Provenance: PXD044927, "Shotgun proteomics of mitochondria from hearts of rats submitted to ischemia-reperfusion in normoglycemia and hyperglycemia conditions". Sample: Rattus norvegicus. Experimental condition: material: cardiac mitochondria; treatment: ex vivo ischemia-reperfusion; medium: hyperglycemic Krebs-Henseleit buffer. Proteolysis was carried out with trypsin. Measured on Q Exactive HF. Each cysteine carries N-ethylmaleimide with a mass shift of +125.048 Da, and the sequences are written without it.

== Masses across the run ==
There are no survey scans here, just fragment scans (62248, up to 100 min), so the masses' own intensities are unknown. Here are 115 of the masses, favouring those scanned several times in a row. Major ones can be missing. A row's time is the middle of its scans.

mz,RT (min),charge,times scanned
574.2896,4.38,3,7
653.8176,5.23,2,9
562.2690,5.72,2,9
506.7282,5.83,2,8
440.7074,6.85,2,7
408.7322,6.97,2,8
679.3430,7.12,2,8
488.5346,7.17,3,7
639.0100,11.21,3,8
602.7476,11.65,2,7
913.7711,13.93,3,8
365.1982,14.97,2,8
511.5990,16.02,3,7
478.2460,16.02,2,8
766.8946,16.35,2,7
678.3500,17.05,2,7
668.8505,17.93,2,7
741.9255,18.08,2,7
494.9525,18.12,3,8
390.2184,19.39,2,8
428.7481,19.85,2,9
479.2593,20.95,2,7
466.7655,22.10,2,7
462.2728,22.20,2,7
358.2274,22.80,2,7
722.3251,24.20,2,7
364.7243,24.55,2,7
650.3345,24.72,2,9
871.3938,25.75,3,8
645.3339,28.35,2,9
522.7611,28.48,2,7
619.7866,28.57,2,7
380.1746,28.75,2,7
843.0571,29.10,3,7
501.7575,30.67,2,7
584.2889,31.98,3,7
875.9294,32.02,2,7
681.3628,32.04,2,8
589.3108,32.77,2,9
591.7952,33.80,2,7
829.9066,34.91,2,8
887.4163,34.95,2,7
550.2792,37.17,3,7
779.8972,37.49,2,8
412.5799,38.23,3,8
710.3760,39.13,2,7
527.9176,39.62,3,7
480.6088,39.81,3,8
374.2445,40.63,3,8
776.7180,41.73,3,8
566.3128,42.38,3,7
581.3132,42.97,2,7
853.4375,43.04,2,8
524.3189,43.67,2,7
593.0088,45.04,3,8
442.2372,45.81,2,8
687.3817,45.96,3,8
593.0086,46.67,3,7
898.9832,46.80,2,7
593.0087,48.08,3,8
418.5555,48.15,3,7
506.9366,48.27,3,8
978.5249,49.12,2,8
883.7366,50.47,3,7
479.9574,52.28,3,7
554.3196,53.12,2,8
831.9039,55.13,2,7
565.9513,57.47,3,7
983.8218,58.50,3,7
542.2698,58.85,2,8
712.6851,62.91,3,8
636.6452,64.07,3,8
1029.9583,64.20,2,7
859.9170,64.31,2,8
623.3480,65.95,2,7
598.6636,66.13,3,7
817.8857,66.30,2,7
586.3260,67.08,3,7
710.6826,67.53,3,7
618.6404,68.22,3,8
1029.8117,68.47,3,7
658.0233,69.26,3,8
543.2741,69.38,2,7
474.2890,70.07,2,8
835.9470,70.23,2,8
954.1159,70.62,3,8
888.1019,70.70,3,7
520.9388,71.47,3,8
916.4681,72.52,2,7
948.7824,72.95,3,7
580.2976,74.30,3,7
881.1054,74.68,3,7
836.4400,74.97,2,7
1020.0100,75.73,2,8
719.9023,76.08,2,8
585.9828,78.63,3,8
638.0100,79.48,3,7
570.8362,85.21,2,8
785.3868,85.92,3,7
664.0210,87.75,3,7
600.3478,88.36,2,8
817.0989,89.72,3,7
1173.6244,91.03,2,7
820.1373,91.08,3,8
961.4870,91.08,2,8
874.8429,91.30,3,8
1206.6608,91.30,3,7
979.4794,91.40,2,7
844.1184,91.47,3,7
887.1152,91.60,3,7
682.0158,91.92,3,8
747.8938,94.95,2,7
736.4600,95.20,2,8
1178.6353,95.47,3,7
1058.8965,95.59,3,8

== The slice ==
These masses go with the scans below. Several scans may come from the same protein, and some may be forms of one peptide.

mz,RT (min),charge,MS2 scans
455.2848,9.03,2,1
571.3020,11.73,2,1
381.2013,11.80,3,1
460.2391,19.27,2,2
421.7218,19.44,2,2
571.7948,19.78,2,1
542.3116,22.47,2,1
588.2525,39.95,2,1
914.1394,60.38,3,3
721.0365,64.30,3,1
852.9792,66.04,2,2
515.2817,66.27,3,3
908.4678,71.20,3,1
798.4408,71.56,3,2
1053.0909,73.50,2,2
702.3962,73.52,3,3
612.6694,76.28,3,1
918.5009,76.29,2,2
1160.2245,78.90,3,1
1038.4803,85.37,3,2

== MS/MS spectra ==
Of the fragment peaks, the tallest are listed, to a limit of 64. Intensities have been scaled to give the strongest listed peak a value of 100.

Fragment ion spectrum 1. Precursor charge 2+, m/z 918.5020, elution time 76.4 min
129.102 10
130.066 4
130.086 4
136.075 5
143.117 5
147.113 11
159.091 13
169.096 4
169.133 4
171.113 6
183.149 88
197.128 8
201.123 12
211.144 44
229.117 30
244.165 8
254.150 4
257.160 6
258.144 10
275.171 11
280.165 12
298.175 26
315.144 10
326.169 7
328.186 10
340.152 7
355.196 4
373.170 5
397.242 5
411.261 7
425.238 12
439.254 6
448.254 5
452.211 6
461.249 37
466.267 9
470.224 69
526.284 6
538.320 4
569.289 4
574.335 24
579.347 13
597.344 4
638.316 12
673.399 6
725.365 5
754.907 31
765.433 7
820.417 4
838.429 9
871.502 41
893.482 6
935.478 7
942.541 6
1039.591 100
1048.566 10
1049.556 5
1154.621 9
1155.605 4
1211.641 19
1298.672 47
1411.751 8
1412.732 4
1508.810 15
Peak identities: y1+ at 147.113, y2+ at 275.171, y3+ at 461.249, y4+ at 574.335, y5+ at 673.399, y7+ at 871.502, y8+ at 942.541, y9+ at 1039.591, y10+ at 1154.621, y11+ at 1211.641, y12+ at 1298.672, y13+ at 1411.751, y14+ at 1508.810, y14++ at 754.907, b2+ at 229.117, b3+ at 328.186, b4+ at 425.238, b5+ at 538.320, y1-H2O+ at 129.102, y1-NH3+ at 130.086, y2-H2O+ at 257.160, y2-NH3+ at 258.144, a2+ at 201.123, a4+ at 397.242, int(PA) at 169.096, int(VP-CO) at 169.133, int(PI-CO) at 183.149, int(VP) at 197.128, int(PI) at 211.144, int(PIS-H2O) at 280.165, int(PIS) at 298.175, int(WQ) at 315.144, int(PISG) at 355.196, int(ISGD) at 373.170, int(PTVI) at 411.261, int(PAPTV) at 466.267, int(PISGD) at 470.224, int(PAPTVI) at 579.347, Imm-W at 159.091
Candidate peptides: {"LDVPISGDPAPTVIWQK": "99%"}
Source protein: Myosin-binding protein C, cardiac-type (Mybpc3, P56741)

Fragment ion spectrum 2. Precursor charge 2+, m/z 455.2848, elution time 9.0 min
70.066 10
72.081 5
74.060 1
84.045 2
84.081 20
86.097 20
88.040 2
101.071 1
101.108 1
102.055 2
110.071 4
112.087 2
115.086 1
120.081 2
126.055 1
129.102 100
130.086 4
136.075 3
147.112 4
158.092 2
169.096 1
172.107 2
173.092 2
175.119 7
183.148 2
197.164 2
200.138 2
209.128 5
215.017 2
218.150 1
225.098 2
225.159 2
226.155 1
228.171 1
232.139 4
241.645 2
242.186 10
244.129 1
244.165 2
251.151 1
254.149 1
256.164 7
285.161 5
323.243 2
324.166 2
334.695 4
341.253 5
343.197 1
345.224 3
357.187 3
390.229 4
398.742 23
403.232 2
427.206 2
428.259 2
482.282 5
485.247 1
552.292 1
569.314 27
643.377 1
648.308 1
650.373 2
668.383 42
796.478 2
Peak identities: y1+ at 175.119, y2+ at 232.139, y3+ at 345.224, y4+ at 482.282, y4++ at 241.645, y5+ at 569.314, y5++ at 285.161, y6+ at 668.383, y6++ at 334.695, y7+ at 796.478, y7++ at 398.742, b2+ at 242.186, b3+ at 341.253, y1-NH3+ at 158.092, y5-NH3+ at 552.292, y6-H2O+ at 650.373, y7-NH3++ at 390.229, b2-NH3+ at 225.159, b3-H2O+ at 323.243, int(SH) at 225.098, int(KV) at 228.171, int(HI) at 251.151, int(VSH) at 324.166, Imm-V at 72.081, Imm-K-NH3 at 84.081, Imm-L/I at 86.097, Imm-K at 101.108, Imm-H at 110.071, Imm-R-NH3 at 112.087
Candidate peptides: {"IKVSHIGR": "99%"}
Source protein: Myosin-binding protein C, cardiac-type (Mybpc3, P56741)

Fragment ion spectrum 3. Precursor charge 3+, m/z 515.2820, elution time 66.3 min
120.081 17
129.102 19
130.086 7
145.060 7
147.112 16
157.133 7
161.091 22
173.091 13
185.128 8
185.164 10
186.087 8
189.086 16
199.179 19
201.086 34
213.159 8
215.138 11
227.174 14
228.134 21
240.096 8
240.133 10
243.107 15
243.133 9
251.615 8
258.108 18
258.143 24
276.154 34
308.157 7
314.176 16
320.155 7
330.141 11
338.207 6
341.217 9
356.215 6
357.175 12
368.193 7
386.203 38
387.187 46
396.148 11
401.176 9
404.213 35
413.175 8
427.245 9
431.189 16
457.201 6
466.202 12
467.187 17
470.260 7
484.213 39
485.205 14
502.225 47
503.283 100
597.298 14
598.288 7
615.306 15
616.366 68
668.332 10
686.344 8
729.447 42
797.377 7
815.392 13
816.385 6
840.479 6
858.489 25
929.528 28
Peak identities: y1+ at 147.112, y2+ at 276.154, y3+ at 404.213, y4+ at 503.283, y5+ at 616.366, y6+ at 729.447, y7+ at 858.489, y8+ at 929.528, b2+ at 189.086, b5+ at 431.189, b6+ at 502.225, b7+ at 615.306, b8+ at 686.344, b9+ at 815.392, y1-H2O+ at 129.102, y1-NH3+ at 130.086, y2-H2O+ at 258.143, y3-H2O+ at 386.203, y3-NH3+ at 387.187, y7-H2O+ at 840.479, b5-H2O+ at 413.175, b6-H2O+ at 484.213, b6-NH3+ at 485.205, b7-H2O+ at 597.298, b7-NH3+ at 598.288, b8-H2O+ at 668.332, b9-H2O+ at 797.377, a2+ at 161.091, int(SG) at 145.060, int(AL-CO) at 157.133, int(AE-CO) at 173.091, int(AL) at 185.128, int(IV-CO) at 185.164, int(GQ) at 186.087, int(LI-CO) at 199.179, int(AE) at 201.086, int(IV) at 213.159, int(EL-CO) at 215.138, int(LI) at 227.174, int(VQ) at 228.134, int(QE-H2O) at 240.096, int(GGQ) at 243.107, int(EL) at 243.133, int(QE) at 258.108, int(SGGQ) at 330.141, int(ELI-H2O) at 338.207, int(IVQ) at 341.217, int(ELI) at 356.215, int(VQE) at 357.175, int(IVQE) at 470.260
Candidate peptides: {"TSGGQALAELIVQEK": "99%"}
Source protein: Myosin-binding protein C, cardiac-type (Mybpc3, P56741)

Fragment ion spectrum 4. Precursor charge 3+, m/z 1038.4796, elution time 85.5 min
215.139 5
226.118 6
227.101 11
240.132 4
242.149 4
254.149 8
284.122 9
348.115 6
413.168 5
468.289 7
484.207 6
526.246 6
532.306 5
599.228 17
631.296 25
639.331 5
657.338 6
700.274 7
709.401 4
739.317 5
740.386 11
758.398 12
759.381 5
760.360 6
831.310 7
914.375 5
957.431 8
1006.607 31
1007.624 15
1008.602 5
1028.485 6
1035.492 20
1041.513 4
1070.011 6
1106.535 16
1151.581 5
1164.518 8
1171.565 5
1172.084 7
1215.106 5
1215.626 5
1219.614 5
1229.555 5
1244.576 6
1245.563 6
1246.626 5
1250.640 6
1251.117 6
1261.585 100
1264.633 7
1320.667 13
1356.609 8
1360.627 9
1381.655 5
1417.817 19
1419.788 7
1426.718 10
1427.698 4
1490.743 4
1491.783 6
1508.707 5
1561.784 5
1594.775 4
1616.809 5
Peak identities: y5+ at 532.306, y6+ at 760.360, y9+ at 1035.492, y10+ at 1164.518, y11+ at 1261.585, y11++ at 631.296, y14+ at 1594.775, b2+ at 215.139, b6+ at 657.338, b7+ at 758.398, b10+ at 1041.513, b13+ at 1356.609, y11-NH3+ at 1244.576, b6-H2O+ at 639.331, b7-H2O+ at 740.386, int(PAD) at 284.122, int(PADE) at 413.168, int(PADEAD) at 599.228
Candidate peptides: {"LTIDDVTPADEADYSFVPEGFACNLSAK": "90%"}
Source protein: Myosin-binding protein C, cardiac-type (Mybpc3, P56741)

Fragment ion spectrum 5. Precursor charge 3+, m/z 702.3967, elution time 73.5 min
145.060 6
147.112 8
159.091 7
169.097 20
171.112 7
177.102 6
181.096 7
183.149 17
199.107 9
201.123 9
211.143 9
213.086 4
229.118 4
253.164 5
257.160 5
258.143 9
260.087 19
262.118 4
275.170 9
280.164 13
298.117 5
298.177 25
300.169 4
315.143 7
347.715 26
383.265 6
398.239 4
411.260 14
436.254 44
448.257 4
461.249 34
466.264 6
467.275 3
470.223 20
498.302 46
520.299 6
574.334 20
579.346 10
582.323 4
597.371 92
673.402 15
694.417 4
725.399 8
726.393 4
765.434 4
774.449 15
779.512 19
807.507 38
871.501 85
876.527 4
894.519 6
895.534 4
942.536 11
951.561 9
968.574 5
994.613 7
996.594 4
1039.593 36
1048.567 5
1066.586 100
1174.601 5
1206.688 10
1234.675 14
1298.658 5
Against scan 1, this peptide measures about 269.18 Da heavier. The peaks in common include scan 1's y1+, y2+, y3+, y4+, y5+, y7+, y8+ and y9+. Moved by the same mass: that scan's b2+ to 498.302 (b4+ here), b3+ to 597.371 (b5+ here), b4+ to 694.417 (b6+ here), b5+ to 807.507 (b7+ here).
Peak identities: y1+ at 147.112, y2+ at 275.170, y3+ at 461.249, y4+ at 574.334, y5+ at 673.402, y6+ at 774.449, y7+ at 871.501, y7++ at 436.254, y8+ at 942.536, y9+ at 1039.593, y9++ at 520.299, b4+ at 498.302, b5+ at 597.371, b6+ at 694.417, b6++ at 347.715, b7+ at 807.507, b9+ at 951.561, b10+ at 1066.586, b11++ at 582.323, b12+ at 1234.675, y2-H2O+ at 257.160, y2-NH3+ at 258.143, b2-NH3+ at 253.164, b8-H2O+ at 876.527, b9-H2O++ at 467.275, b10-H2O+ at 1048.567, a7+ at 779.512, a12+ at 1206.688, int(SG) at 145.060, int(PA) at 169.097, int(PT-CO) at 171.112, int(PT-H2O) at 181.096, int(PI-CO) at 183.149, int(PT) at 199.107, int(IS) at 201.123, int(PI) at 211.143, int(DP) at 213.086, int(LD) at 229.118, int(SGD) at 260.087, int(PIS-H2O) at 280.164, int(PIS) at 298.177, int(IW) at 300.169, int(WQ) at 315.143, int(PTVI) at 411.260, int(PAPTV) at 466.264, int(PISGD) at 470.223, int(PAPTVI) at 579.346, int(PTVIWQ) at 725.399, Imm-W at 159.091
Candidate peptides: {"LRLDVPISGDPAPTVIWQK": "99%"}
Source protein: Myosin-binding protein C, cardiac-type (Mybpc3, P56741)

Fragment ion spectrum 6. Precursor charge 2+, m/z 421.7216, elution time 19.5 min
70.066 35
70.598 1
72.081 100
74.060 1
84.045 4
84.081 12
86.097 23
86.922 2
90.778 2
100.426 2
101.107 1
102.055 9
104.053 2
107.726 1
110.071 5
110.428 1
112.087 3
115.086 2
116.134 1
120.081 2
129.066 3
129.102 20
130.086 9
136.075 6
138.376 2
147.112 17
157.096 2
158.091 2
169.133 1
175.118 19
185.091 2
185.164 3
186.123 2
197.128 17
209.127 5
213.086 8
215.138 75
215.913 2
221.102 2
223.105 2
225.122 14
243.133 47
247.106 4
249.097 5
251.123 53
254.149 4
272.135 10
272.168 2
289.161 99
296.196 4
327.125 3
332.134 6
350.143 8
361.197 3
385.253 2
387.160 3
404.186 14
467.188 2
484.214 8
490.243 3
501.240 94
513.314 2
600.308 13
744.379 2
Peak identities: y1+ at 175.118, y2+ at 289.161, y3+ at 404.186, y4+ at 501.240, y4++ at 251.123, y5+ at 600.308, b2+ at 243.133, y1-NH3+ at 158.091, y2-NH3+ at 272.135, y3-NH3+ at 387.160, y4-NH3+ at 484.214, b2-H2O+ at 225.122, a1+ at 102.055, a2+ at 215.138, int(VP-CO) at 169.133, int(PD-CO) at 185.091, int(VP) at 197.128, int(PD) at 213.086, Imm-P at 70.066, Imm-V at 72.081, Imm-E-H2O at 84.045, Imm-L/I at 86.097, Imm-R-NH3 at 112.087
Candidate peptides: {"ELVPDNR": "99%"}
Source protein: Myosin-binding protein C, cardiac-type (Mybpc3, P56741)

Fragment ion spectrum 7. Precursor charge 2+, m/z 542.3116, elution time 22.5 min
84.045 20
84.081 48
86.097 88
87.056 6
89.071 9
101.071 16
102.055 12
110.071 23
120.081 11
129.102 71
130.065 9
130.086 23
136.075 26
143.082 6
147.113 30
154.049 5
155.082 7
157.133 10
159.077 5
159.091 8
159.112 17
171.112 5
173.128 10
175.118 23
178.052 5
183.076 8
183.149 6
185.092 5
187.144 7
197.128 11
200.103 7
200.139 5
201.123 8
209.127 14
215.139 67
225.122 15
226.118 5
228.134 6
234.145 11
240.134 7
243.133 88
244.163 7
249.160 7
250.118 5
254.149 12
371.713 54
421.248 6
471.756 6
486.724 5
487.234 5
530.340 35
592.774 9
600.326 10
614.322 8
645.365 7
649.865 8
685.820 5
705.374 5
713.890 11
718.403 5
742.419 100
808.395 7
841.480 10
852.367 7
Compared with scan 6, this peptide measures about 241.18 Da heavier. The peaks in common include scan 6's b2+. Shifted by that mass, divided by the ion's charge: that scan's y2+ to 530.340 (y4+ here), y3+ to 645.365 (y5+ here), y4+ to 742.419 (y6+ here), y4++ to 371.713 (y6++ here), y5+ to 841.480 (y7+ here).
Peak identities: y1+ at 147.113, y4+ at 530.340, y5+ at 645.365, y6+ at 742.419, y6++ at 371.713, y7+ at 841.480, y7++ at 421.248, b2+ at 243.133, y1-H2O+ at 129.102, y1-NH3+ at 130.086, b2-H2O+ at 225.122, a1+ at 102.055, a2+ at 215.139, int(VP) at 197.128, Imm-E-H2O at 84.045, Imm-K-NH3 at 84.081, Imm-L/I at 86.097, Imm-N at 87.056
Candidate peptides: {"ELVPDNRIK": "98%"}
Source protein: Myosin-binding protein C, cardiac-type (Mybpc3, P56741)

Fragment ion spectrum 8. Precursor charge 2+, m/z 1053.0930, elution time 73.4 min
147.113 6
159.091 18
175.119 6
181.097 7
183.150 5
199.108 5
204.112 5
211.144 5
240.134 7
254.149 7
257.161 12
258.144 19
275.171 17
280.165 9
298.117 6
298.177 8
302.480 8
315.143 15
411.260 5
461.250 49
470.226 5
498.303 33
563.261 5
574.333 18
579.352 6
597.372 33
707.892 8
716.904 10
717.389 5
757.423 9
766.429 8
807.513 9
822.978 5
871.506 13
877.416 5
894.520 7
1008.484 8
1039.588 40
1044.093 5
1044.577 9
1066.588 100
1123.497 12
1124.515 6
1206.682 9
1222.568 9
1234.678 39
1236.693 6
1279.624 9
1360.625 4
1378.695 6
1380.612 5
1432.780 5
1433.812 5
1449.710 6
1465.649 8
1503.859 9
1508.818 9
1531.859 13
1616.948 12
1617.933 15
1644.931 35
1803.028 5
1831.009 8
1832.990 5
The same neutral mass as scan 5, at another charge and at about the same time. The peaks in common include scan 5's b10+, b12+, y1+, y2+, y3+, y4+, y7+ and y9+.
Peak identities: y1+ at 147.113, y2+ at 275.171, y3+ at 461.250, y4+ at 574.333, y7+ at 871.506, y9+ at 1039.588, y14+ at 1508.818, b4+ at 498.303, b5+ at 597.372, b7+ at 807.513, b10+ at 1066.588, b12+ at 1234.678, b14+ at 1432.780, b14++ at 716.904, b15+ at 1531.859, b15++ at 766.429, b16+ at 1644.931, b16++ at 822.978, b17+ at 1831.009, y2-H2O+ at 257.161, y2-NH3+ at 258.144, y6-NH3+ at 757.423, b5-H2O+ at 579.352, b14-H2O++ at 707.892, a12+ at 1206.682, a15+ at 1503.859, precursor-H2O++ at 1044.093, precursor-NH3++ at 1044.577, int(PT-H2O) at 181.097, int(PI-CO) at 183.150, int(PT) at 199.108, int(PI) at 211.144, int(PIS-H2O) at 280.165, int(PIS) at 298.177, int(WQ) at 315.143, int(PTVI) at 411.260, int(PISGD) at 470.226, Imm-W at 159.091
Candidate peptides: {"LRLDVPISGDPAPTVIWQK": "99%"}
Source protein: Myosin-binding protein C, cardiac-type (Mybpc3, P56741)

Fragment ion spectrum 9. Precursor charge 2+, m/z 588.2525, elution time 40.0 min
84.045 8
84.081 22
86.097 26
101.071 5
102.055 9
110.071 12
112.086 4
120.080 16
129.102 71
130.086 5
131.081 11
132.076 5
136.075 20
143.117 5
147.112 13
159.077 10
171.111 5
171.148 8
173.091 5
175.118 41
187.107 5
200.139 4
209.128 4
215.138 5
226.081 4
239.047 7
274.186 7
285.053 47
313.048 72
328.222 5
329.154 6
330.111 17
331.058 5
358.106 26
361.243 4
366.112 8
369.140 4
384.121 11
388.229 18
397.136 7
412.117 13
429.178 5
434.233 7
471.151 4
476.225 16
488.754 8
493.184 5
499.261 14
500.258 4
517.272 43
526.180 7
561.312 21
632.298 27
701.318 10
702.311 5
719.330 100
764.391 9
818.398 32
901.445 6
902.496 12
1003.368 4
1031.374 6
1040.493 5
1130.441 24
Peak identities: y1+ at 175.118, y2+ at 274.186, y3+ at 388.229, y4+ at 517.272, y5+ at 632.298, y6+ at 719.330, y7+ at 818.398, b2+ at 358.106, y4-H2O+ at 499.261, y6-H2O+ at 701.318, a2+ at 330.111, a3+ at 429.178, Imm-E-H2O at 84.045, Imm-E at 102.055, Imm-R-NH3 at 112.086
Candidate peptides: {"CEVSDENVR": "99%"}
Source protein: Myosin-binding protein C, cardiac-type (Mybpc3, P56741)

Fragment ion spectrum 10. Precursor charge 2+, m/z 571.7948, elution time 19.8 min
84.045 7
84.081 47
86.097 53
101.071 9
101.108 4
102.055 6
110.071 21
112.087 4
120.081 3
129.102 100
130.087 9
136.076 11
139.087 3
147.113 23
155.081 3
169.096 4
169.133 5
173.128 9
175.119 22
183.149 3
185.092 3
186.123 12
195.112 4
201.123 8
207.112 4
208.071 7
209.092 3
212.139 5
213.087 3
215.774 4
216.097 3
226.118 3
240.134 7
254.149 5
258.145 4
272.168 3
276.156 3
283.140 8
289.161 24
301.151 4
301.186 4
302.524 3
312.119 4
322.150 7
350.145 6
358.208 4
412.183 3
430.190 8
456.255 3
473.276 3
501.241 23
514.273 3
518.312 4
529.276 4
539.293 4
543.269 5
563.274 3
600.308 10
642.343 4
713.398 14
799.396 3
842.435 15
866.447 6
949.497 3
Relative to scan 6, this peptide measures about 300.15 Da heavier. Recurring here: scan 6's y1+, y2+, y4+ and y5+. Moved by the same mass: scan 6's b2+ to 543.269 (b5+ here).
Peak identities: y1+ at 175.119, y2+ at 289.161, y4+ at 501.241, y5+ at 600.308, y6+ at 713.398, y7+ at 842.435, y9++ at 514.273, b3+ at 301.151, b4+ at 430.190, b5+ at 543.269, b6+ at 642.343, b3-H2O+ at 283.140, b4-H2O+ at 412.183, precursor-NH3++ at 563.274, Imm-E-H2O at 84.045, Imm-K-NH3 at 84.081, Imm-L/I at 86.097, Imm-K at 101.108, Imm-E at 102.055, Imm-R-NH3 at 112.087
Candidate peptides: {"N[Deamidated]GKELVPDNR": "99%"}
Source protein: Myosin-binding protein C, cardiac-type (Mybpc3, P56741)

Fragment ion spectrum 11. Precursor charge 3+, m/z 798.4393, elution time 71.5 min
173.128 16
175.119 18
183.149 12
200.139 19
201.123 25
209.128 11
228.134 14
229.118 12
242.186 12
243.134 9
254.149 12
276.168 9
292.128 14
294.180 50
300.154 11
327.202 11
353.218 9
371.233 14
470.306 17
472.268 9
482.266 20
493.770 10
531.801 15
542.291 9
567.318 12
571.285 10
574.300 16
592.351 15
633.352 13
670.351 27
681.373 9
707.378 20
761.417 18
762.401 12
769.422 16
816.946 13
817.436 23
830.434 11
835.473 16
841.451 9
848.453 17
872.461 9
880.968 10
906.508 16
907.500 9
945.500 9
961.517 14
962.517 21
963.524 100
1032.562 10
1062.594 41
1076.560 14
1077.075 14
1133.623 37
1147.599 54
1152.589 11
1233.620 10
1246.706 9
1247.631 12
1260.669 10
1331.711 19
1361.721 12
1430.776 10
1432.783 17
Peak identities: y2+ at 294.180, y5+ at 592.351, y6+ at 707.378, y7+ at 835.473, y8+ at 906.508, y9+ at 963.524, y9++ at 482.266, y10+ at 1062.594, y10++ at 531.801, y11+ at 1133.623, y11++ at 567.318, y12+ at 1246.706, y13+ at 1361.721, y13++ at 681.373, y14+ at 1432.783, y16++ at 816.946, y17++ at 880.968, y18++ at 962.517, y20++ at 1076.560, b2+ at 242.186, b3+ at 371.233, b4+ at 470.306, b5+ at 633.352, b6+ at 761.417, b7+ at 848.453, b8+ at 961.517, b9+ at 1032.562, b10+ at 1147.599, b10++ at 574.300, b11+ at 1260.669, b12+ at 1331.711, b13+ at 1430.776, y2-H2O+ at 276.168, y9-H2O+ at 945.500, y17-NH3++ at 872.461, b3-H2O+ at 353.218, b7-H2O+ at 830.434, b8-H2O++ at 472.268, int(SI-CO) at 173.128, int(AK) at 200.139, int(SI) at 201.123, int(AVG) at 228.134, int(EV) at 229.118, int(LE) at 243.134, int(YQ) at 292.128, int(IAD) at 300.154
Candidate peptides: {"KLEVYQSIADLAVGAKDQAVFK": "99%"}
Source protein: Myosin-binding protein C, cardiac-type (Mybpc3, P56741)

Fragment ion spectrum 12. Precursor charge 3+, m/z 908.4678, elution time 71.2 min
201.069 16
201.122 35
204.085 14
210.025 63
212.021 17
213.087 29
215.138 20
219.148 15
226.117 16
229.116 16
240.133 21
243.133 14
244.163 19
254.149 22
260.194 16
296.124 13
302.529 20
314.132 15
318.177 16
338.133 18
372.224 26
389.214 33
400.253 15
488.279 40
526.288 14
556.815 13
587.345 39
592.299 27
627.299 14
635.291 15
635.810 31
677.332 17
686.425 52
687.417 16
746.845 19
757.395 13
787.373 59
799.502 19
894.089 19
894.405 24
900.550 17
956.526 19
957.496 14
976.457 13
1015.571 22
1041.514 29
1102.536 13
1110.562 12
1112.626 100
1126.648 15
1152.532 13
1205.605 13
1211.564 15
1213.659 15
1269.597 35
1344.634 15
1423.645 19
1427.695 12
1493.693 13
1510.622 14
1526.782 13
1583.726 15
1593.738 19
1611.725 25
Peak identities: y3+ at 318.177, y4+ at 389.214, y5+ at 488.279, y6+ at 587.345, y7+ at 686.425, y8+ at 799.502, y8++ at 400.253, y9+ at 900.550, y10+ at 1015.571, y11+ at 1112.626, y11++ at 556.815, y12+ at 1213.659, b3+ at 338.133, b9+ at 1041.514, b10+ at 1269.597, b10++ at 635.291, b12+ at 1423.645, b14+ at 1611.725, b13-NH3+ at 1493.693, b13-H2O++ at 746.845, b14-H2O+ at 1593.738, a2+ at 213.087, int(LD-CO) at 201.122, int(TI) at 215.138, int(LD) at 229.116, int(TPD-H2O) at 296.124, int(TPD) at 314.132, int(PDTIV) at 526.288
Candidate peptides: {"[Gln->pyro-Glu]-QEPPKIHLDCPGSTPDTIVVVAGNK": "90%"}
Source protein: Myosin-binding protein C, cardiac-type (Mybpc3, P56741)

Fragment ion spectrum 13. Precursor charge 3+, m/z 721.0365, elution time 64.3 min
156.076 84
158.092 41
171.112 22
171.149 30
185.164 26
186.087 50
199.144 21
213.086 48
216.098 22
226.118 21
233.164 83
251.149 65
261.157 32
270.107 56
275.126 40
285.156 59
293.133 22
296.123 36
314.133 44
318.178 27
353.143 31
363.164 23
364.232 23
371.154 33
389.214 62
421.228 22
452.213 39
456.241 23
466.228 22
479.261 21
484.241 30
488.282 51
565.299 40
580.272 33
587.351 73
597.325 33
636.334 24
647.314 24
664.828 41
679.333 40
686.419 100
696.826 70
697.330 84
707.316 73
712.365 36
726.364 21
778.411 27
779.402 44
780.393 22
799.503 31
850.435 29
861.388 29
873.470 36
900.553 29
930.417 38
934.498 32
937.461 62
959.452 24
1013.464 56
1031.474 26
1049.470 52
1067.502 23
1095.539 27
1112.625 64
Relative to scan 12, this peptide measures about 562.29 Da lighter. The peaks in common include that scan's y3+, y4+, y5+, y6+, y7+, y8+, y9+ and y11+. Moved by the same mass: that scan's b10+ to 707.316 (b5+ here).
Peak identities: y2+ at 261.157, y3+ at 318.178, y4+ at 389.214, y5+ at 488.282, y6+ at 587.351, y7+ at 686.419, y8+ at 799.503, y9+ at 900.553, y11+ at 1112.625, b2+ at 251.149, b3+ at 364.232, b4+ at 479.261, b5+ at 707.316, b7+ at 861.388, b9+ at 1049.470, b8-H2O+ at 930.417, int(TPD-H2O) at 296.123, int(TPD) at 314.133
Candidate peptides: {"IHLDCPGSTPDTIVVVAGNK": "99%"}
Source protein: Myosin-binding protein C, cardiac-type (Mybpc3, P56741)
Probable co-eluting peptide: NAVSQFVSSM[Oxidation]SASADVLAM[Oxidation]SK, charge 3, m/z 721.34; its peaks: b2+ at 186.087, b3+ at 285.156, y5+ at 565.299, b6+ at 647.314, y8+ at 850.435, y9+ at 937.461, y11+ at 1095.539

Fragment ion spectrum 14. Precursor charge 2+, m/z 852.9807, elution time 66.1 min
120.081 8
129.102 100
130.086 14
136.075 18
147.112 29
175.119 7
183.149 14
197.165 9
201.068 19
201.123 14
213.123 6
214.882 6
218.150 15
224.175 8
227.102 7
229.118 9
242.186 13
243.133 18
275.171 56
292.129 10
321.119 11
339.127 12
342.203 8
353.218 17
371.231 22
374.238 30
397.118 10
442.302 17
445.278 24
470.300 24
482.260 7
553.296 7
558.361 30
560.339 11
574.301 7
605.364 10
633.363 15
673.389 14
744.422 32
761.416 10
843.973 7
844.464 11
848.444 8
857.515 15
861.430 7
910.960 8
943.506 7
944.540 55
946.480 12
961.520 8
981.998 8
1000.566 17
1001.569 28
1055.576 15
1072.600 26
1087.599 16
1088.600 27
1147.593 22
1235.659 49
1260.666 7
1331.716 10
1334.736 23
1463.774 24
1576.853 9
Compared with scan 11, this peptide measures about 688.35 Da lighter. Shared peaks include scan 11's b5+, b6+, b7+, b8+, b10+, b10++, b11+ and b12+. Shifted by that mass: scan 11's y9+ to 275.171 (y3+ here), y10+ to 374.238 (y4+ here), y11+ to 445.278 (y5+ here), y12+ to 558.361 (y6+ here), y14+ to 744.422 (y8+ here).
Peak identities: y1+ at 147.112, y2+ at 218.150, y3+ at 275.171, y4+ at 374.238, y5+ at 445.278, y6+ at 558.361, y7+ at 673.389, y8+ at 744.422, y9+ at 857.515, y10+ at 944.540, y11+ at 1072.600, y12+ at 1235.659, y13+ at 1334.736, y14+ at 1463.774, y15+ at 1576.853, b2+ at 242.186, b3+ at 371.231, b4+ at 470.300, b5+ at 633.363, b6+ at 761.416, b7+ at 848.444, b8+ at 961.520, b10+ at 1147.593, b10++ at 574.301, b11+ at 1260.666, b12+ at 1331.716, y1-H2O+ at 129.102, y1-NH3+ at 130.086, y2-NH3+ at 201.123, y11-NH3+ at 1055.576, b2-H2O+ at 224.175, b3-H2O+ at 353.218, a4+ at 442.302, a5+ at 605.364, precursor-H2O++ at 843.973, precursor-NH3++ at 844.464, int(EV) at 229.118, int(LE) at 243.133, int(YQ) at 292.129, int(LEV) at 342.203, Imm-Y at 136.075
Candidate peptides: {"KLEVYQSIADLAVGAK": "99%"}
Source protein: Myosin-binding protein C, cardiac-type (Mybpc3, P56741)

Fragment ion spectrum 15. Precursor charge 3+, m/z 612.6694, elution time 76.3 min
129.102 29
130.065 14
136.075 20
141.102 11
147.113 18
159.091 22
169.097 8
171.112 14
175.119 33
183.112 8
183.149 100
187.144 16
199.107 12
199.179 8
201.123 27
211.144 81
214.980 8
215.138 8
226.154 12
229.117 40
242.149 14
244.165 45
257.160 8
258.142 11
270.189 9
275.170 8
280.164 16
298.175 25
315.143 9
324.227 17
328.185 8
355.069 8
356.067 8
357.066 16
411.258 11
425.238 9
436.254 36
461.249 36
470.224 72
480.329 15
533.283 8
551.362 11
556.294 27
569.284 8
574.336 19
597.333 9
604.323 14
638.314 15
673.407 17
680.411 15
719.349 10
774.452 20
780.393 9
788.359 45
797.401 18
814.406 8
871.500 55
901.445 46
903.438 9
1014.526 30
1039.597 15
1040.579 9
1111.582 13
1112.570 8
Same neutral mass as scan 1, in a different charge state and at about the same time. Shared peaks include that scan's b4+, y1+, y2+, y3+, y4+, y5+, y7+ and y9+.
Peak identities: y1+ at 147.113, y2+ at 275.170, y3+ at 461.249, y4+ at 574.336, y5+ at 673.407, y6+ at 774.452, y7+ at 871.500, y7++ at 436.254, y9+ at 1039.597, b2+ at 229.117, b3+ at 328.185, b4+ at 425.238, b8+ at 797.401, y1-H2O+ at 129.102, y2-H2O+ at 257.160, y2-NH3+ at 258.142, a2+ at 201.123, int(PIS-H2O) at 280.164, int(PIS) at 298.175, int(PTVI) at 411.258, int(PISGD) at 470.224, Imm-W at 159.091
Candidate peptides: {"LDVPISGDPAPTVIWQK": "99%"}
Source protein: Myosin-binding protein C, cardiac-type (Mybpc3, P56741)

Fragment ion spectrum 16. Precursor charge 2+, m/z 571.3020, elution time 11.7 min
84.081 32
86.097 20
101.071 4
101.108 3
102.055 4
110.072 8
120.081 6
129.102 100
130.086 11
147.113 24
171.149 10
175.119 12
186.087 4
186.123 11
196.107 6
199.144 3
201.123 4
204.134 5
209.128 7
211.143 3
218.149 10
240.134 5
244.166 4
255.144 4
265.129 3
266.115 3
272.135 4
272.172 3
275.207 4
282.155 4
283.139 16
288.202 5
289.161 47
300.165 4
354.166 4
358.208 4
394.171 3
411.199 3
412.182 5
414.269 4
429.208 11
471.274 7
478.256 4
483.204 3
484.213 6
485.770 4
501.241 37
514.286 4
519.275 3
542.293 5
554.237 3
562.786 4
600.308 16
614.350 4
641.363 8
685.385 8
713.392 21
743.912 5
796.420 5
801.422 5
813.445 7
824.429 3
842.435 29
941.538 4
Relative to scan 10, the neutral mass is about 0.99 Da lighter. The peaks in common include scan 10's y1+, y2+, y4+, y5+, y6+ and y7+. Moved by the same mass: that scan's b3+ to 300.165, b4+ to 429.208, b5+ to 542.293, b6+ to 641.363.
Peak identities: y1+ at 175.119, y2+ at 289.161, y4+ at 501.241, y5+ at 600.308, y6+ at 713.392, y7+ at 842.435, y8++ at 485.770, b3+ at 300.165, b4+ at 429.208, b5+ at 542.293, b6+ at 641.363, y2-NH3+ at 272.135, y4-NH3+ at 484.213, y7-H2O+ at 824.429, b3-H2O+ at 282.155, b3-NH3+ at 283.139, b4-H2O+ at 411.199, b4-NH3+ at 412.182, a3+ at 272.172, precursor-NH3++ at 562.786, int(GK) at 186.123, Imm-K-NH3 at 84.081, Imm-L/I at 86.097, Imm-K at 101.108, Imm-E at 102.055
Candidate peptides: {"NGKELVPDNR": "99%"}
Source protein: Myosin-binding protein C, cardiac-type (Mybpc3, P56741)

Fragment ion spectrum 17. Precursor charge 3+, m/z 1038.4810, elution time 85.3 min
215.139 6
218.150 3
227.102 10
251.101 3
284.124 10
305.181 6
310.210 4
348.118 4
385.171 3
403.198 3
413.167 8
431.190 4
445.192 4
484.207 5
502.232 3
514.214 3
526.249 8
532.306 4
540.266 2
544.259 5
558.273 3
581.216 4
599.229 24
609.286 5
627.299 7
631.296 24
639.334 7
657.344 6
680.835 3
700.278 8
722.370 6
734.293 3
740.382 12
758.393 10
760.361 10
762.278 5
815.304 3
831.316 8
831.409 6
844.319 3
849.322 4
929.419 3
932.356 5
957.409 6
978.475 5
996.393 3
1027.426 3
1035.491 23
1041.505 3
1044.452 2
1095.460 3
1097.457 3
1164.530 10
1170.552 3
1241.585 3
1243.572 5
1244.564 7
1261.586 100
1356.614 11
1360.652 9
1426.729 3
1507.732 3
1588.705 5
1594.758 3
The same precursor as scan 4 and at about the same time. The peaks in common include that scan's b13+, y5+, y6+, y9+, y10+, y11+, y11++ and y14+.
Peak identities: y2+ at 218.150, y3+ at 305.181, y5+ at 532.306, y6+ at 760.361, y7+ at 831.409, y8+ at 978.475, y9+ at 1035.491, y10+ at 1164.530, y11+ at 1261.586, y11++ at 631.296, y12+ at 1360.652, y12++ at 680.835, y13+ at 1507.732, y14+ at 1594.758, b2+ at 215.139, b5+ at 558.273, b6+ at 657.344, b7+ at 758.393, b10+ at 1041.505, b11+ at 1170.552, b12+ at 1241.585, b13+ at 1356.614, y11-H2O+ at 1243.572, y11-NH3+ at 1244.564, b3-H2O+ at 310.210, b5-H2O+ at 540.266, b6-H2O+ at 639.334, b7-H2O+ at 740.382, b15-H2O+ at 1588.705, int(PE) at 227.102, int(YS) at 251.101, int(PAD) at 284.124, int(TPAD) at 385.171, int(PADE) at 413.167, int(PEGF) at 431.190, int(TIDD) at 445.192, int(PADEA) at 484.207, int(PEGFA) at 502.232, int(PADEAD) at 599.229
Candidate peptides: {"LTIDDVTPADEADYSFVPEGFACNLSAK": "99%"}
Source protein: Myosin-binding protein C, cardiac-type (Mybpc3, P56741)

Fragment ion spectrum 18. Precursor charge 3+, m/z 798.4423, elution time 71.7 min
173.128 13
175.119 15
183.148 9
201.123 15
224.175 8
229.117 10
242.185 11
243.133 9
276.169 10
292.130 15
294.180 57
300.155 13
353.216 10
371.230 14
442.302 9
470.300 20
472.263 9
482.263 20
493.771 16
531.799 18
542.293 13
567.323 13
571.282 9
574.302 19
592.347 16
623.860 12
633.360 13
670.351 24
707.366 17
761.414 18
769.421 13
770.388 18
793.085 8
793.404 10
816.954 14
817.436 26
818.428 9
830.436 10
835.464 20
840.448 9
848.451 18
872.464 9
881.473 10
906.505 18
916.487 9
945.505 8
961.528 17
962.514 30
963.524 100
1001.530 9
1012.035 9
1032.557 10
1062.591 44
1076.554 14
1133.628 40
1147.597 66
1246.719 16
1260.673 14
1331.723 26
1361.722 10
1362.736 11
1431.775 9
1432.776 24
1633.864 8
The same precursor as scan 11 and at about the same time. The peaks in common include that scan's y11+, y11++, y12+, y13+, y14+, y16++, y18++ and y20++.
Peak identities: y2+ at 294.180, y5+ at 592.347, y6+ at 707.366, y7+ at 835.464, y8+ at 906.505, y9+ at 963.524, y9++ at 482.263, y10+ at 1062.591, y10++ at 531.799, y11+ at 1133.628, y11++ at 567.323, y12+ at 1246.719, y12++ at 623.860, y13+ at 1361.722, y14+ at 1432.776, y16++ at 816.954, y18++ at 962.514, y19++ at 1012.035, y20++ at 1076.554, b2+ at 242.185, b3+ at 371.230, b4+ at 470.300, b5+ at 633.360, b6+ at 761.414, b7+ at 848.451, b8+ at 961.528, b9+ at 1032.557, b10+ at 1147.597, b10++ at 574.302, b11+ at 1260.673, b12+ at 1331.723, y2-H2O+ at 276.169, y7-NH3+ at 818.428, y9-H2O+ at 945.505, y17-NH3++ at 872.464, b2-H2O+ at 224.175, b3-H2O+ at 353.216, b7-H2O+ at 830.436, b8-H2O++ at 472.263, a4+ at 442.302, int(SI-CO) at 173.128, int(SI) at 201.123, int(EV) at 229.117, int(LE) at 243.133, int(YQ) at 292.130, int(IAD) at 300.155, y13+ iso1 at 1362.736
Candidate peptides: {"KLEVYQSIADLAVGAKDQAVFK": "99%"}
Source protein: Myosin-binding protein C, cardiac-type (Mybpc3, P56741)

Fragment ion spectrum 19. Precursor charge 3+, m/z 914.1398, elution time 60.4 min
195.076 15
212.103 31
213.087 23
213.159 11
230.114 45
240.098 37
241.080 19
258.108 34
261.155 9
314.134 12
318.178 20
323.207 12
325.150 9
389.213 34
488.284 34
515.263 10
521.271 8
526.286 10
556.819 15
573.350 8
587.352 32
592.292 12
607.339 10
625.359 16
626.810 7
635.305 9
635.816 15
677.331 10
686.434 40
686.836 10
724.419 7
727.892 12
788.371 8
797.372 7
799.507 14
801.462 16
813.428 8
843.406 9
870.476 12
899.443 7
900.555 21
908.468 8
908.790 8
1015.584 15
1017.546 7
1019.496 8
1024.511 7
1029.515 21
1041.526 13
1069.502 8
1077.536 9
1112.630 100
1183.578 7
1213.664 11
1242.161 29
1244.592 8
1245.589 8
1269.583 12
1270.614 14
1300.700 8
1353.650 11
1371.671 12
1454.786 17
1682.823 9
Compared with scan 12, this peptide measures about 17.02 Da heavier. Shared peaks include scan 12's y5+, y6+, y8+, y9+, y10+, y11+, y11++ and y12+.
Peak identities: y2+ at 261.155, y3+ at 318.178, y4+ at 389.213, y5+ at 488.284, y6+ at 587.352, y8+ at 799.507, y9+ at 900.555, y10+ at 1015.584, y11+ at 1112.630, y11++ at 556.819, y12+ at 1213.664, y12++ at 607.339, y13+ at 1300.700, y15+ at 1454.786, y15++ at 727.892, y16+ at 1682.823, y17++ at 899.443, y19++ at 1024.511, y23++ at 1242.161, b2+ at 258.108, b19++ at 1077.536, b2-H2O+ at 240.098, b2-NH3+ at 241.080, b7-NH3+ at 813.428, b9-NH3+ at 1041.526, b9-NH3++ at 521.271, b10-NH3+ at 1269.583, b10-NH3++ at 635.305, b18-NH3++ at 1019.496, a2+ at 230.114, precursor-NH3+++ at 908.468, int(PD) at 213.087, int(IV) at 213.159, int(TPD) at 314.134, int(PPK) at 323.207, int(PDTIV) at 526.286, int(PPKIH) at 573.350, int(PDTIVV) at 625.359, int(PPKIHL) at 686.434
Candidate peptides: {"QEPPKIHLDCPGSTPDTIVVVAGNK": "99%"}
Source protein: Myosin-binding protein C, cardiac-type (Mybpc3, P56741)

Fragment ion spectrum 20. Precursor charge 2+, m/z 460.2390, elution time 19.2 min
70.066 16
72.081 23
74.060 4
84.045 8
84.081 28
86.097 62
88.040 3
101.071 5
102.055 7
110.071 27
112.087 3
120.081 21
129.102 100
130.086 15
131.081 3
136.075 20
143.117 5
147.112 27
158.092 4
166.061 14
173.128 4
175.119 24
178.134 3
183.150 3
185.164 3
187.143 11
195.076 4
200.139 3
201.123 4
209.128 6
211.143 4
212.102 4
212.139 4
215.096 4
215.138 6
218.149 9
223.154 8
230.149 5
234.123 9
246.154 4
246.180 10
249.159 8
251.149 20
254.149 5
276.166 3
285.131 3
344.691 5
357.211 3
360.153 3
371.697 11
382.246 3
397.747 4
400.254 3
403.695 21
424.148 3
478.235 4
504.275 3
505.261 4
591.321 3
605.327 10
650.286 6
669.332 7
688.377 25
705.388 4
Peak identities: y1+ at 147.112, y2+ at 246.180, y6++ at 403.695, b2+ at 251.149, y1-H2O+ at 129.102, y1-NH3+ at 130.086, y3-H2O+ at 357.211, y5-CH4SO+ at 605.327, y6-CH4SO++ at 371.697, a2+ at 223.154, Imm-V at 72.081, Imm-E-H2O at 84.045, Imm-K-NH3 at 84.081, Imm-L/I at 86.097, Imm-E at 102.055, Imm-H at 110.071, Imm-F at 120.081
Candidate peptides: {"LHFM[Oxidation]EVK": "98%"}
Source protein: Myosin-binding protein C, cardiac-type (Mybpc3, P56741)

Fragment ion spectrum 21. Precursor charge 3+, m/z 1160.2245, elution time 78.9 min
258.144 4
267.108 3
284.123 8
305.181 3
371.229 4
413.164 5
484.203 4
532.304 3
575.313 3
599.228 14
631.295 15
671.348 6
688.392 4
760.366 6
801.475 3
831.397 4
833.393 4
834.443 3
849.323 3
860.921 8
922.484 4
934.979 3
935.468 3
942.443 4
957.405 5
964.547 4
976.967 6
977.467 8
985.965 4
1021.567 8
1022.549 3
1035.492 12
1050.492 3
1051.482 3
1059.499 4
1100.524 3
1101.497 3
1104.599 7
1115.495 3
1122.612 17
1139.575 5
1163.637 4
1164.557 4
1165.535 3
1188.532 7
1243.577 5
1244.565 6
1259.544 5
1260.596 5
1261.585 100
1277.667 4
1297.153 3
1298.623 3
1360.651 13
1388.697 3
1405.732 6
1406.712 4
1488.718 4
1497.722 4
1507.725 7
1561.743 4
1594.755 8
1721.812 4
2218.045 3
Peak identities: y3+ at 305.181, y5+ at 532.304, y6+ at 760.366, y7+ at 831.397, y9+ at 1035.492, y11+ at 1261.585, y11++ at 631.295, y12+ at 1360.651, y13+ at 1507.725, y14+ at 1594.755, b8+ at 922.484, b9+ at 1021.567, b10+ at 1122.612, b13+ at 1405.732, b16++ at 860.921, b17++ at 942.443, b18++ at 985.965, b19++ at 1059.499, y5-NH3++ at 258.144, y11-H2O+ at 1243.577, y11-NH3+ at 1244.565, b10-H2O+ at 1104.599, b13-NH3+ at 1388.697, b18-H2O++ at 976.967, b18-NH3++ at 977.467, b19-H2O++ at 1050.492, b20-NH3++ at 1100.524, int(PAD) at 284.123, int(PADE) at 413.164, int(PADEA) at 484.203, int(PADEAD) at 599.228
Candidate peptides: {"VHKLTIDDVTPADEADYSFVPEGFACNLSAK picked at isotope +1": "99%"}
Source protein: Myosin-binding protein C, cardiac-type (Mybpc3, P56741)

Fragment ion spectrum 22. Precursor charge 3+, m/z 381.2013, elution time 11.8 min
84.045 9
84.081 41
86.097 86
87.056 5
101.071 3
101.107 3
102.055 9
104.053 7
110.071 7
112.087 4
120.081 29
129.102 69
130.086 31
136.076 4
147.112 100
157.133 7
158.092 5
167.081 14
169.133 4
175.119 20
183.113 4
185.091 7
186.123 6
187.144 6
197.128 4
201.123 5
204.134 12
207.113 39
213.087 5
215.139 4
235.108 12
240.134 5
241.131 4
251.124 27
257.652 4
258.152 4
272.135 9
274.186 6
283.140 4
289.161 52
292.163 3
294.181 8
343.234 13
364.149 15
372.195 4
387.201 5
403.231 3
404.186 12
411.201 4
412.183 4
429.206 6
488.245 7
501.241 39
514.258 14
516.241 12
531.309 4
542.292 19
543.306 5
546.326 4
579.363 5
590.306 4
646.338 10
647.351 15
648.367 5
The same neutral mass as scan 16, at another charge and at about the same time. Shared peaks include that scan's b4+, b5+, y1+, y2+ and y4+.
Peak identities: y1+ at 175.119, y2+ at 289.161, y3+ at 404.186, y4+ at 501.241, y4++ at 251.124, b4+ at 429.206, b5+ at 542.292, y1-NH3+ at 158.092, y2-NH3+ at 272.135, b3-NH3+ at 283.140, b4-H2O+ at 411.201, b4-NH3+ at 412.183, a1+ at 87.056, Imm-E-H2O at 84.045, Imm-K-NH3 at 84.081, Imm-L/I at 86.097, Imm-K at 101.107, Imm-E at 102.055, Imm-R-NH3 at 112.087
Candidate peptides: {"NGKELVPDNR": "90%"}
Source protein: Myosin-binding protein C, cardiac-type (Mybpc3, P56741)

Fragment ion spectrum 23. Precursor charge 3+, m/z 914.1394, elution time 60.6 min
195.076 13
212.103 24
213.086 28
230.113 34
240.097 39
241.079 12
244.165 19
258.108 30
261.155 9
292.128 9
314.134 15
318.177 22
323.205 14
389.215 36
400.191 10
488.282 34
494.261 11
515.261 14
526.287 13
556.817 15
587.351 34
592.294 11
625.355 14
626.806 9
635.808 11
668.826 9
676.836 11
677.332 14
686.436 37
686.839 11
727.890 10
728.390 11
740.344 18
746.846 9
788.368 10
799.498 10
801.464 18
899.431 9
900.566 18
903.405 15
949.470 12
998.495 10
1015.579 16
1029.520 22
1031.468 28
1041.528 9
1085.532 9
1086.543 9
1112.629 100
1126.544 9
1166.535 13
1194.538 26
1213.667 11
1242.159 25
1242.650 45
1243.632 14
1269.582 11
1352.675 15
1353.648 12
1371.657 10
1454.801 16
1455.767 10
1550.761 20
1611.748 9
Same precursor as scan 19 and at about the same time. Shared peaks include scan 19's y10+, y11+, y11++, y12+, y15+, y15++, y17++ and y23++.
Peak identities: y2+ at 261.155, y3+ at 318.177, y4+ at 389.215, y5+ at 488.282, y6+ at 587.351, y8+ at 799.498, y10+ at 1015.579, y11+ at 1112.629, y11++ at 556.817, y12+ at 1213.667, y15+ at 1454.801, y15++ at 727.890, y17++ at 899.431, y23++ at 1242.159, b2+ at 258.108, b2-H2O+ at 240.097, b2-NH3+ at 241.079, b9-NH3+ at 1041.528, b10-NH3+ at 1269.582, b14-NH3+ at 1611.748, a2+ at 230.113, int(PD) at 213.086, int(TPD) at 314.134, int(PPK) at 323.205, int(PDTIV) at 526.287, int(PDTIVV) at 625.355, int(PPKIHL) at 686.436, y15++ iso1 at 728.390, y23++ iso1 at 1242.650
Candidate peptides: {"QEPPKIHLDCPGSTPDTIVVVAGNK": "99%"}
Source protein: Myosin-binding protein C, cardiac-type (Mybpc3, P56741)

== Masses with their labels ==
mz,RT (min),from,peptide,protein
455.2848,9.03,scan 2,IKVSHIGR,Mybpc3
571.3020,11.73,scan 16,NGKELVPDNR,Mybpc3
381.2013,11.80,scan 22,NGKELVPDNR,Mybpc3
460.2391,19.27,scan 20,LHFM[Oxidation]EVK,Mybpc3
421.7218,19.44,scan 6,ELVPDNR,Mybpc3
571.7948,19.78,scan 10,N[Deamidated]GKELVPDNR,Mybpc3
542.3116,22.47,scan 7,ELVPDNRIK,Mybpc3
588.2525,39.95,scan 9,CEVSDENVR,Mybpc3
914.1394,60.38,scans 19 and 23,QEPPKIHLDCPGSTPDTIVVVAGNK,Mybpc3
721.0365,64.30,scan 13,IHLDCPGSTPDTIVVVAGNK,Mybpc3
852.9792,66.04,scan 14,KLEVYQSIADLAVGAK,Mybpc3
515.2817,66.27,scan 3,TSGGQALAELIVQEK,Mybpc3
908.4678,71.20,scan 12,[Gln->pyro-Glu]-QEPPKIHLDCPGSTPDTIVVVAGNK,Mybpc3
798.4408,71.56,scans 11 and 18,KLEVYQSIADLAVGAKDQAVFK,Mybpc3
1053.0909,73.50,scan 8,LRLDVPISGDPAPTVIWQK,Mybpc3
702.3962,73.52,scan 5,LRLDVPISGDPAPTVIWQK,Mybpc3
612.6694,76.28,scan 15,LDVPISGDPAPTVIWQK,Mybpc3
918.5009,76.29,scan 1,LDVPISGDPAPTVIWQK,Mybpc3
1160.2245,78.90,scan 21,VHKLTIDDVTPADEADYSFVPEGFACNLSAK picked at isotope +1,Mybpc3
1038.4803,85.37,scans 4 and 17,LTIDDVTPADEADYSFVPEGFACNLSAK,Mybpc3

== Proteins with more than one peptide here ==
- Scans 1, 2, 3, 4, 5, 6, 7, 8, 9, 10, 11, 12, 13, 14, 15, 16, 17, 18, 19, 20, 21, 22 and 23: 15 peptides of Myosin-binding protein C, cardiac-type (Mybpc3, P56741). These scans cover residues 529-574, 580-635 and 642-685 of its 1274 residues.